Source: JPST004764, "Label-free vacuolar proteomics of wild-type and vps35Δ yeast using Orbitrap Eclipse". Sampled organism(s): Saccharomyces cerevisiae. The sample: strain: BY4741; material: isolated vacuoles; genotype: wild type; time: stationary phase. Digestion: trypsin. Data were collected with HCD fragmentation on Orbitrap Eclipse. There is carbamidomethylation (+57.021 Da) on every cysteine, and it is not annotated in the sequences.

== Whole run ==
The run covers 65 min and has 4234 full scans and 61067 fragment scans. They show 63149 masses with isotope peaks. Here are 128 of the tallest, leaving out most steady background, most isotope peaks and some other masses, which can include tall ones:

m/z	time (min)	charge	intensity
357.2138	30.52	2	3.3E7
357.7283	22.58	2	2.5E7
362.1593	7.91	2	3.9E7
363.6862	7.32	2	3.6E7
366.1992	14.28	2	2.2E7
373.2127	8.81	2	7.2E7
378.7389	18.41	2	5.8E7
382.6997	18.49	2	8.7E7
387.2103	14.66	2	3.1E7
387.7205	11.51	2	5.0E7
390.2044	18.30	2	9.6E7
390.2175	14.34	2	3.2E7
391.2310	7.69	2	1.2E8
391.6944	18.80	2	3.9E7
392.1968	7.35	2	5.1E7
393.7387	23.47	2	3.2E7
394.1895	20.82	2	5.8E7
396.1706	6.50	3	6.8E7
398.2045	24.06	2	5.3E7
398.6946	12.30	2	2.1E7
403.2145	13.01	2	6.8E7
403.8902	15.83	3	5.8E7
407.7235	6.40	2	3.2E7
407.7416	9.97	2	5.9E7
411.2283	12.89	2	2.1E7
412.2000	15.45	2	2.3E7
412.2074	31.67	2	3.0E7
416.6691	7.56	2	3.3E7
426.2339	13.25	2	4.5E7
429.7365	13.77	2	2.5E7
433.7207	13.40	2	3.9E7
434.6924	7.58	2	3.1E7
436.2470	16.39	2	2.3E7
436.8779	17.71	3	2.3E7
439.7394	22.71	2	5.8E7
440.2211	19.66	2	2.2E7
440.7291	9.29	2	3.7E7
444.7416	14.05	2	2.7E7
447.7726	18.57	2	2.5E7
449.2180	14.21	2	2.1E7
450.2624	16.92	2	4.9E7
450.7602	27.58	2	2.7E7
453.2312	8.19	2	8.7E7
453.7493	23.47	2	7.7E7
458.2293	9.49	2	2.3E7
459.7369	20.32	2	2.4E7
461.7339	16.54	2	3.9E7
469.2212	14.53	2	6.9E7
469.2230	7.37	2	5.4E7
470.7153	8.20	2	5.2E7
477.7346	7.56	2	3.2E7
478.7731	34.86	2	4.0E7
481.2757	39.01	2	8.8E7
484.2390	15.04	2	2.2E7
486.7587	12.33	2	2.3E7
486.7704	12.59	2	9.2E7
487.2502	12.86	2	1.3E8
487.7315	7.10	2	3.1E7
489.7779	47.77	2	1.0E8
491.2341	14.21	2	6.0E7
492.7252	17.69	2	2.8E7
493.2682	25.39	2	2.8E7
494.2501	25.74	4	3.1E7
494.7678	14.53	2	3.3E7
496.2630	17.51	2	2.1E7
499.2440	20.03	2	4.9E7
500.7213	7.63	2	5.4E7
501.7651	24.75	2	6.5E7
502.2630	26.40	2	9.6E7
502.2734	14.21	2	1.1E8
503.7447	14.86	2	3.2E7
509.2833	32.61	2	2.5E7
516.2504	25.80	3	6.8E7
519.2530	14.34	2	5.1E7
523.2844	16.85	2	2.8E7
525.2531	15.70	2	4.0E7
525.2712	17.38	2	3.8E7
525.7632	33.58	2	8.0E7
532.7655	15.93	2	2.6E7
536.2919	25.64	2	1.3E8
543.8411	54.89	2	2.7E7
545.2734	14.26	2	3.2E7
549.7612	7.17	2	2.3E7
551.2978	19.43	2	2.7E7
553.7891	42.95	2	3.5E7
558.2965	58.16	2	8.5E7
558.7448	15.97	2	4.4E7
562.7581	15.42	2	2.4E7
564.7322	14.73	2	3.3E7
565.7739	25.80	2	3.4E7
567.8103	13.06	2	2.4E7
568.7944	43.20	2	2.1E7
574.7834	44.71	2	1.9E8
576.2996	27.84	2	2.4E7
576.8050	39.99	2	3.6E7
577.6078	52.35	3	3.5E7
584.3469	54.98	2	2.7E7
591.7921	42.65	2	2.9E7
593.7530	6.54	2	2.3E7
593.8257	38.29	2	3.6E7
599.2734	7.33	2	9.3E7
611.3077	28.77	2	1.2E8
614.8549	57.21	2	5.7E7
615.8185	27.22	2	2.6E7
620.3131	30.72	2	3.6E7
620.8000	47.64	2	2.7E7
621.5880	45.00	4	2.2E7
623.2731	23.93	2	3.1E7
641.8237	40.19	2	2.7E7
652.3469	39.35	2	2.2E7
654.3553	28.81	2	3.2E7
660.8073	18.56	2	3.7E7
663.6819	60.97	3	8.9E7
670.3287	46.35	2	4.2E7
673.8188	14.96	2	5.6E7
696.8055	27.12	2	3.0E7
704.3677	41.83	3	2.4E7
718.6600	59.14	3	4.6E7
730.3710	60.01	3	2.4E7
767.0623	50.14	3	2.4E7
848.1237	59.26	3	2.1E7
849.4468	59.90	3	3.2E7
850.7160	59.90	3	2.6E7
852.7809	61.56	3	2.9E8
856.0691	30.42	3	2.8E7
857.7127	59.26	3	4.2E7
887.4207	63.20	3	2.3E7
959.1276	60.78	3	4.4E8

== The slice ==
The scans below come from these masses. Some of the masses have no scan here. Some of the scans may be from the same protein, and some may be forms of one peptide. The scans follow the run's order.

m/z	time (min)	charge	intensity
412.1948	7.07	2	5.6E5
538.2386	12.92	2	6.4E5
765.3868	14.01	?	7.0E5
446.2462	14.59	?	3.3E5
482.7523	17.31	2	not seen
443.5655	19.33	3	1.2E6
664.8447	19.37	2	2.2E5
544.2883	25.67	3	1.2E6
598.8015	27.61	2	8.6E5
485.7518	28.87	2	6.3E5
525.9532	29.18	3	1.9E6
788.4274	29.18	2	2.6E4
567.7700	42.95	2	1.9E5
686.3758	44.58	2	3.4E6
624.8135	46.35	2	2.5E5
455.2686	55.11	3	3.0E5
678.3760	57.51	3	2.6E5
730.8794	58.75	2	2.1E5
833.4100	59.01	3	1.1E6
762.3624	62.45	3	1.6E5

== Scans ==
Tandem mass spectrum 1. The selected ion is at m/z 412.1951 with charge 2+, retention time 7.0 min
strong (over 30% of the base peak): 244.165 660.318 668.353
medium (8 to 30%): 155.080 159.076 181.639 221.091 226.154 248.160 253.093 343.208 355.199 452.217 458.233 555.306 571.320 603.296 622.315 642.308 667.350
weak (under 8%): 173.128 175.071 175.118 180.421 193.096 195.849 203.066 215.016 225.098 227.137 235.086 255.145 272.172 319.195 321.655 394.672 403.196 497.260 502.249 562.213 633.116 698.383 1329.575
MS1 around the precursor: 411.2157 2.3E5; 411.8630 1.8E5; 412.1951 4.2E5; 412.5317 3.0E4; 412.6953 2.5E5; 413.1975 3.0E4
Ions assigned: y2 = 244.165, y4 = 502.249, y5 = 603.296, y6 = 660.318, b2 = 221.091, y2-18 = 226.154, y2-17 = 227.137, y3-18 = 355.199, y6-18 = 642.308, y6-18(2+) = 321.655, b5-18 = 562.213, a2 = 193.096, internal-GT = 159.076
Proposed peptide: YGTEEPK
How sure: 98%

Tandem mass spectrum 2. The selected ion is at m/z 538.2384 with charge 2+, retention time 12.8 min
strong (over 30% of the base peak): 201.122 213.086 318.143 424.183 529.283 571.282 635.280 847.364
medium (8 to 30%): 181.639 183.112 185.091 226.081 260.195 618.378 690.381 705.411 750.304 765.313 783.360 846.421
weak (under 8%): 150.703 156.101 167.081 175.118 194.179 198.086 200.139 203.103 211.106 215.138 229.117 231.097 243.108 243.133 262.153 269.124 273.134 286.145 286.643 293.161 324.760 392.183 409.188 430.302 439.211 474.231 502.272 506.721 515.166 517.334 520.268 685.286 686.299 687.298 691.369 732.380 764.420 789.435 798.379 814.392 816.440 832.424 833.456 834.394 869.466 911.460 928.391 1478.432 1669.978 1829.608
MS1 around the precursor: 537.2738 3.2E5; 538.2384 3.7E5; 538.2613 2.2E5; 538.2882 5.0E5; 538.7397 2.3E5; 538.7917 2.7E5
Ions assigned: y1 = 175.118, y3 = 409.188, y5 = 635.280, y5(2+) = 318.143, y6 = 750.304, y7 = 847.364, y7(2+) = 424.183, b2 = 229.117, y4-64 = 474.231, y5-64 = 571.282, y5-64(2+) = 286.145, y7-64 = 783.360, y7-64(2+) = 392.183, b2-18 = 211.106, a2 = 201.122, internal-PD-28 = 185.091, internal-PD = 213.086
Proposed peptide: EVPDPESM[Oxidation]R
How sure: 95%

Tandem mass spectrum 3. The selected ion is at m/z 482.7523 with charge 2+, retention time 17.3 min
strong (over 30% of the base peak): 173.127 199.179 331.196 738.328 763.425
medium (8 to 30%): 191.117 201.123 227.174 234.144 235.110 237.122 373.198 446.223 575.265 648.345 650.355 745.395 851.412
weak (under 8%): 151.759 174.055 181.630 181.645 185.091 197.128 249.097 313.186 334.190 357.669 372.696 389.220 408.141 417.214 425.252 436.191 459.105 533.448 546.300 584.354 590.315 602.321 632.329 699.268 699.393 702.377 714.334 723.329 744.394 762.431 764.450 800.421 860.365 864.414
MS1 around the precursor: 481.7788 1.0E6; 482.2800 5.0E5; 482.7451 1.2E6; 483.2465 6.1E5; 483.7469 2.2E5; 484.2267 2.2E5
Ions assigned: y2 = 234.144, y3 = 331.196, y4 = 446.223, y5 = 575.265, y6 = 738.328, y7 = 851.412, b2 = 227.174, y3-18 = 313.186, a2 = 199.179, internal-PS = 185.091, internal-YED = 408.141
Proposed peptide: IIYEDPSK
How sure: 99%

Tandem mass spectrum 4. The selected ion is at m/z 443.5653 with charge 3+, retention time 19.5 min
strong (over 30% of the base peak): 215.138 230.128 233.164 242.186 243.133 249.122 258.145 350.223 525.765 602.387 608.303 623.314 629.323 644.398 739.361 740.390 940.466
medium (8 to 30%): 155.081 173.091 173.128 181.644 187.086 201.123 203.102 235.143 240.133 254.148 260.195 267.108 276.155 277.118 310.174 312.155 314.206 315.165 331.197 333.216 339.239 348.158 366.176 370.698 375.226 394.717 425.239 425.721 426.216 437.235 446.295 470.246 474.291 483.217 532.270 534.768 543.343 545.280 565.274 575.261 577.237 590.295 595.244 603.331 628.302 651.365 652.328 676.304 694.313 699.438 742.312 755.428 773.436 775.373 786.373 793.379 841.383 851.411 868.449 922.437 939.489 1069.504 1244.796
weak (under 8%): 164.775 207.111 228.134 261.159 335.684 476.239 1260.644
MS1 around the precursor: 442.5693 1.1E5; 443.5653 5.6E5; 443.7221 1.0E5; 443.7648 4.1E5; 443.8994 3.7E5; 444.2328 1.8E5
Ions assigned: y2 = 276.155, y3 = 375.226, y4 = 474.291, y5 = 603.331, y6 = 740.390, y6(2+) = 370.698, y7 = 868.449, y8 = 939.489, y8(2+) = 470.246, y9(2+) = 534.768, y10(2+) = 608.303, b2 = 261.159, y2-18 = 258.145, y7-18(2+) = 425.721, y7-17(2+) = 426.216, y9-18(2+) = 525.765, a2 = 233.164, internal-HEV = 366.176
Proposed peptide: LFEAQHEVVEK
How sure: 99%

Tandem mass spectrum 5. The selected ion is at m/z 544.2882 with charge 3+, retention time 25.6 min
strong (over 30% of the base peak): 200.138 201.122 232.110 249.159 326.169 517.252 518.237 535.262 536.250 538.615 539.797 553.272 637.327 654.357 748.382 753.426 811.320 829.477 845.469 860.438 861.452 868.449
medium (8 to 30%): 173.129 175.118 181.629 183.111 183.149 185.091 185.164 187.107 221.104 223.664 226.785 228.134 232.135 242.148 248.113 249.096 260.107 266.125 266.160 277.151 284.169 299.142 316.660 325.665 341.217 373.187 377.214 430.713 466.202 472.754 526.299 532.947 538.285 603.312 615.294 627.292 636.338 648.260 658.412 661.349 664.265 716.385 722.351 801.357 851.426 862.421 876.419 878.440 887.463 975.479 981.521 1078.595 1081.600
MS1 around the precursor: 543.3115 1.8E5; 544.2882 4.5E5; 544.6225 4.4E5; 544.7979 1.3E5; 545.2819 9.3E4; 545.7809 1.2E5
Ions assigned: y2 = 284.169, y4 = 526.299, y5 = 654.357, y6 = 753.426, y6(2+) = 377.214, y7 = 868.449, y8 = 981.521, y9 = 1078.595, y9(2+) = 539.797, b2 = 266.125, b5 = 553.272, b6(2+) = 325.665, b8 = 878.440, y2-18 = 266.160, y5-18 = 636.338, y5-17 = 637.327, y7-17 = 851.426, b2-18 = 248.113, b2-17 = 249.096, b5-18 = 535.262, b5-17 = 536.250, b6-18(2+) = 316.660, b8-18 = 860.438, b8-18(2+) = 430.713, precursor-18(3+) = 538.285, precursor-17(3+) = 538.615, internal-PLD = 326.169
Proposed peptide: QHSLSPLDVQEIHK
How sure: 99%

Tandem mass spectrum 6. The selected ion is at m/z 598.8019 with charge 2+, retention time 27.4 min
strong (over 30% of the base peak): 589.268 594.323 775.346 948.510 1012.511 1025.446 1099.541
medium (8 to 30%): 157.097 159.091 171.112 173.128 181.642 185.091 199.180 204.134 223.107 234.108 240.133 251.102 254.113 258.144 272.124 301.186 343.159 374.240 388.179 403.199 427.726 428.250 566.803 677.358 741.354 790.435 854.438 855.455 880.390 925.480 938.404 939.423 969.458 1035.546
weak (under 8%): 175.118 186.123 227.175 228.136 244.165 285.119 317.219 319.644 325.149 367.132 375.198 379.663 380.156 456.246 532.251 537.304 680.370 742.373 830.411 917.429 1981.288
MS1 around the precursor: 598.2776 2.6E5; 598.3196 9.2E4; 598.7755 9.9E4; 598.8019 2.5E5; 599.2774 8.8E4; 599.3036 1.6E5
Ions assigned: y2 = 204.134, y3 = 317.219, y4 = 374.240, y5 = 537.304, y6 = 594.323, y7 = 741.354, y8 = 854.438, y8(2+) = 427.726, y9 = 925.480, y10 = 1012.511, y11 = 1099.541, b2 = 185.091, b3 = 272.124, b4 = 343.159, b5 = 456.246, b9 = 880.390, y2-18 = 186.123, y7-64 = 677.358, y10-64 = 948.510, y11-64 = 1035.546, b3-18 = 254.113, b4-18 = 325.149, a2 = 157.097, a5 = 428.250, precursor-64(2+) = 566.803, internal-GLG = 228.136
Proposed peptide: PSSALM[Oxidation]GYGLGK
How sure: 99%

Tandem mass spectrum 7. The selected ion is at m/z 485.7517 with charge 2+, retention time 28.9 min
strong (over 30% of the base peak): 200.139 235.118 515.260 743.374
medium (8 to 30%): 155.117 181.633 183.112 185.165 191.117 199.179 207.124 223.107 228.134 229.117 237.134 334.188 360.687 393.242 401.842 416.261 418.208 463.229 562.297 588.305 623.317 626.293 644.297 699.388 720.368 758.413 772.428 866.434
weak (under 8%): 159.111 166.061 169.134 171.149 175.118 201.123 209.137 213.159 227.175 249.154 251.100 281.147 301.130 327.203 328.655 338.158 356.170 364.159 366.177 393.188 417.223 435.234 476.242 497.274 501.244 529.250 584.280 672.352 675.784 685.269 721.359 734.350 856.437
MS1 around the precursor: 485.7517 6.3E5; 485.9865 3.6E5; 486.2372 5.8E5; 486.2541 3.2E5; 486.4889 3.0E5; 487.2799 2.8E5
Ions assigned: y2 = 281.147, y3 = 418.208, y4 = 515.260, y5 = 644.297, y6 = 743.374, b2 = 228.134, b3 = 327.203, y5-18 = 626.293, b6-18 = 672.352, a2 = 200.139, internal-PHV = 334.188, internal-EPH = 364.159, internal-VEPH = 463.229
Proposed peptide: NLVEPHVY
How sure: 99%

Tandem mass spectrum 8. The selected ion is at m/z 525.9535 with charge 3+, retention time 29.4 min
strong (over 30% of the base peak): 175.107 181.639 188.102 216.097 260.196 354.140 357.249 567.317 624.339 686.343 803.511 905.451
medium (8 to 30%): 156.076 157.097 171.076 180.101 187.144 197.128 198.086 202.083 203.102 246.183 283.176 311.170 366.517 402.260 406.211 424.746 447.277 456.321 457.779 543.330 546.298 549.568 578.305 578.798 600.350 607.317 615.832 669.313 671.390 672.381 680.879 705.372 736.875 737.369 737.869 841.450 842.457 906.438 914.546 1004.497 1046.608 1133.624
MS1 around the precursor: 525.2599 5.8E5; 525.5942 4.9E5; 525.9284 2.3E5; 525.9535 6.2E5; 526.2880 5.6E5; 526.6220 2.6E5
Ions assigned: y2 = 260.196, y3 = 357.249, y4 = 456.321, y7 = 803.511, y7(2+) = 402.260, y10 = 1133.624, y10(2+) = 567.317, y11(2+) = 624.339, y12(2+) = 680.879, b2 = 216.097, y8-17 = 914.546, y8-17(2+) = 457.779, y11-17(2+) = 615.832, b2-18 = 198.086, b3-18 = 311.170, a2 = 188.102, internal-VP = 197.128, internal-NS = 202.083
Proposed peptide: NTINSDQPLHVPLK
How sure: 99%

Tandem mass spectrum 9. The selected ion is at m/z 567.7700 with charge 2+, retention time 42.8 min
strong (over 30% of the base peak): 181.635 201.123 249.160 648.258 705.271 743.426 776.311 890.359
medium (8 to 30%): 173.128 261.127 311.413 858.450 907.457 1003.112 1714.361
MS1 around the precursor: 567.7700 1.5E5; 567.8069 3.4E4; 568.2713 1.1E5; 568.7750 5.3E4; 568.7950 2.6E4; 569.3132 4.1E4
Ions assigned: b2 = 261.127, b5 = 648.258, b6 = 705.271, b7 = 776.311, b8 = 890.359
Proposed peptide: M[Oxidation]LEEEGANIL
How sure: 99%

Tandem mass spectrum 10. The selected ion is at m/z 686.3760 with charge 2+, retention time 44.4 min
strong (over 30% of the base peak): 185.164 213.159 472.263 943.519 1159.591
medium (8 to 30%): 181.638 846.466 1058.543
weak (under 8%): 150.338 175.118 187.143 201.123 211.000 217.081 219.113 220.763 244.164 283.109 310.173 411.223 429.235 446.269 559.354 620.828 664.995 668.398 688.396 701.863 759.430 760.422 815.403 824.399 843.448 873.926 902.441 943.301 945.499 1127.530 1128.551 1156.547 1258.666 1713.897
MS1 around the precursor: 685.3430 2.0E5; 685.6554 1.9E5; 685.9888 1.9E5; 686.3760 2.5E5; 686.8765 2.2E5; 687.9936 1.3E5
Ions assigned: y1 = 175.118, y4 = 446.269, y5 = 559.354, y6 = 688.396, y7 = 759.430, y8 = 846.466, y9 = 943.519, y9(2+) = 472.263, y10 = 1058.543, y11 = 1159.591, y12 = 1258.666, b2 = 213.159, b4 = 429.235, y12-18(2+) = 620.828, b4-18 = 411.223, a2 = 185.164, internal-VT = 201.123, internal-TD = 217.081
Proposed peptide: IVTDPSAELASLR
How sure: 99%

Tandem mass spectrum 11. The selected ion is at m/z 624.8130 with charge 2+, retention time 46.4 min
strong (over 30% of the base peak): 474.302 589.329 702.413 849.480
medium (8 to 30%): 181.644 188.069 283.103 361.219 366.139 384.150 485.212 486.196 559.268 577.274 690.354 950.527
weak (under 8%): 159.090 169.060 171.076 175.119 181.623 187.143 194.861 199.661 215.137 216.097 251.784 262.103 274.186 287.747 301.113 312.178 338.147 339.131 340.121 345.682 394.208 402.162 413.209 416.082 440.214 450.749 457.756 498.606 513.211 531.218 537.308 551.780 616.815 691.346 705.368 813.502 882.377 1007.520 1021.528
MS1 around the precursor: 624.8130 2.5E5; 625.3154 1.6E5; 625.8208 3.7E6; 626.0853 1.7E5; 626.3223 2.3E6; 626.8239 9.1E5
Ions assigned: no assignments
Proposed peptide: no peptide assigned

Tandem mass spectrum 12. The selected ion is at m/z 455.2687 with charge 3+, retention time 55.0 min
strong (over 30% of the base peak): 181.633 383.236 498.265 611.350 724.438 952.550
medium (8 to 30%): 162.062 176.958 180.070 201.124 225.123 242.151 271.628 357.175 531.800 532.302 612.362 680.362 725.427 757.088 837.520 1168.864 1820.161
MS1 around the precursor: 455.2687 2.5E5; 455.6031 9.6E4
Ions assigned: y3 = 383.236, y4 = 498.265, y5 = 611.350, y6 = 724.438, y7 = 837.520, y8 = 952.550, y9-18(2+) = 531.800, y9-17(2+) = 532.302, internal-IQ = 242.151, internal-IQD = 357.175
Proposed peptide: GLIQDIIIDHVK
How sure: 99%

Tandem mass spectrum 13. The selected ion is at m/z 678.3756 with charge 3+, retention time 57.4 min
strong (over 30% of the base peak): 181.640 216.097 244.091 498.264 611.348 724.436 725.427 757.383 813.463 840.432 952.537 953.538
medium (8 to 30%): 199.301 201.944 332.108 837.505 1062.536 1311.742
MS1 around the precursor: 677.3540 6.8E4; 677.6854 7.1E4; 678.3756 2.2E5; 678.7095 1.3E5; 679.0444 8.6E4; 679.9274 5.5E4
Compared with scan 12, the neutral mass is about 669.32 Da heavier. The peaks in common include scan 12's y4, y5, y6, y7 and y8.
Ions assigned: y4 = 498.264, y5 = 611.348, y6 = 724.436, y7 = 837.505, y8 = 952.537, b2 = 216.097, b8 = 840.432, internal-QD = 244.091, y8 M+1 = 953.538
Proposed peptide: TNVAHFGLIQDIIIDHVK
How sure: 90%

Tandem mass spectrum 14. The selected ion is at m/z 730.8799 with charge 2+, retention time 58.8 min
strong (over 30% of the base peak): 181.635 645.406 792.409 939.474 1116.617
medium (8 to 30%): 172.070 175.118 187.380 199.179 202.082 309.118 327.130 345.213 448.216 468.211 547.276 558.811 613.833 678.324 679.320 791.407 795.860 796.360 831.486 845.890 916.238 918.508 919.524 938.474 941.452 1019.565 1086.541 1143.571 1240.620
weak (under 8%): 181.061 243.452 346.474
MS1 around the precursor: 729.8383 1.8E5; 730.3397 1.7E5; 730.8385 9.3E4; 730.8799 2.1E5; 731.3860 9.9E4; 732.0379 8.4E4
Ions assigned: y1 = 175.118, y5 = 645.406, y6 = 831.486, y8 = 1019.565, y9 = 1116.617, y9(2+) = 558.811, y10-18(2+) = 613.833, b3-18 = 327.130
Proposed peptide: ESQPTSWPFLLR
How sure: 99%

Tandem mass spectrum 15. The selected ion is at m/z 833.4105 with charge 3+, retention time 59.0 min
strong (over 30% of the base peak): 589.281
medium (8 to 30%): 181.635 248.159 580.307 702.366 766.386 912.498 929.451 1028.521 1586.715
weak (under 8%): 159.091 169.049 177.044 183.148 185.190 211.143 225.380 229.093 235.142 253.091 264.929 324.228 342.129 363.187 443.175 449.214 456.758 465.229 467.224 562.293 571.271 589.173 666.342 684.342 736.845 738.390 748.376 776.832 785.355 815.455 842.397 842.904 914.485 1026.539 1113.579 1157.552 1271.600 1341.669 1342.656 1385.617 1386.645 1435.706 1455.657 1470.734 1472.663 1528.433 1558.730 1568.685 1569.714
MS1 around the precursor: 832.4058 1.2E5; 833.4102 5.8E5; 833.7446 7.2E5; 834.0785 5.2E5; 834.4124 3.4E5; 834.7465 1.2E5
Ions assigned: y2 = 248.159, y3 = 363.187, y5 = 589.281, y6 = 702.366, y7 = 815.455, y8 = 912.498, y8(2+) = 456.758, y9 = 1026.539, y10 = 1113.579, y12 = 1341.669, y13 = 1470.734, b2 = 253.091, b4 = 467.224, b5 = 580.307, b6 = 766.386, b7 = 929.451, b7(2+) = 465.229, b8 = 1028.521, b9 = 1157.552, b10 = 1271.600, b12 = 1472.663, b12(2+) = 736.845, b13 = 1586.715, b14(2+) = 842.397, y5-18 = 571.271, b4-18 = 449.214, b5-18 = 562.293, b6-18 = 748.376, b12-17 = 1455.657, b13-18 = 1568.685, b13-17 = 1569.714, b13-17(2+) = 785.355, a6 = 738.390, a13 = 1558.730, internal-PL-28 = 183.148, internal-PL = 211.143, internal-NN = 229.093, internal-PLL = 324.228, internal-PED = 342.129, internal-PEDT = 443.175, immonium W = 159.091, b14(2+) M+1 = 842.904
Proposed peptide: HDLTLWYVENNSNPLLPEDTK
How sure: 99%

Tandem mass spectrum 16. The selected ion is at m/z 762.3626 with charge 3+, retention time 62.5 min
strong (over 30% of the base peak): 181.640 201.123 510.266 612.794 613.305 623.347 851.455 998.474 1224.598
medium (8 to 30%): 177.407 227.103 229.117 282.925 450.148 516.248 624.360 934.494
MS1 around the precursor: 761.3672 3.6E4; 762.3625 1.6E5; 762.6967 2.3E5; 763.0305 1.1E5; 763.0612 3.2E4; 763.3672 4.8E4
Ions assigned: y4 = 510.266, y5 = 623.347, y7 = 851.455, y8 = 998.474, y10 = 1224.598, y10(2+) = 612.794, b2 = 229.117, y8-64 = 934.494, a2 = 201.123, internal-PE = 227.103
Proposed peptide: IDIASFANDNPEM[Oxidation]DLLSTFR
How sure: 90%

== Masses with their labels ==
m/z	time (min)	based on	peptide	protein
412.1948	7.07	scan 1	YGTEEPK	PEP5
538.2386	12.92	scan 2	EVPDPESM[Oxidation]R	PEP5
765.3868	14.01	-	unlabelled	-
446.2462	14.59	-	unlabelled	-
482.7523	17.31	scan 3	IIYEDPSK	PEP5
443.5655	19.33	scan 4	LFEAQHEVVEK	PEP5
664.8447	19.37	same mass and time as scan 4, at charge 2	LFEAQHEVVEK	PEP5
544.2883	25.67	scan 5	QHSLSPLDVQEIHK	PEP5
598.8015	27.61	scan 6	PSSALM[Oxidation]GYGLGK	ILV3
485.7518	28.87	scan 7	NLVEPHVY	PMT1
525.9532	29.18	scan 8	NTINSDQPLHVPLK	PEP5
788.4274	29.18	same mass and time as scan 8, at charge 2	NTINSDQPLHVPLK	PEP5
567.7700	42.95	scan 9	M[Oxidation]LEEEGANIL	PMT1
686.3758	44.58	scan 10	IVTDPSAELASLR	PMT1
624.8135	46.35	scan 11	unlabelled	-
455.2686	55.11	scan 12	GLIQDIIIDHVK	PEP5
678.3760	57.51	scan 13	TNVAHFGLIQDIIIDHVK	PEP5
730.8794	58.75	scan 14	ESQPTSWPFLLR	PMT1
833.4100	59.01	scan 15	HDLTLWYVENNSNPLLPEDTK	PMT1
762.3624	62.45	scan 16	IDIASFANDNPEM[Oxidation]DLLSTFR	PEP5

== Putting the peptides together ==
- Scans 1, 2, 3, 4, 5, 8, 12, 13 and 16: 9 peptides of E3 ubiquitin-protein ligase PEP5 (PEP5, P12868). These scans cover residues 169-176, 374-387, 426-434, 771-790, 808-814, 865-882, 911-924 and 982-992 of its 1029 residues.
- Scans 7, 9, 10, 14 and 15: 5 peptides of Dolichyl-phosphate-mannose--protein mannosyltransferase 1 (PMT1, P33775). These scans cover residues 30-42, 504-524, 550-569 and 799-808 of its 817 residues.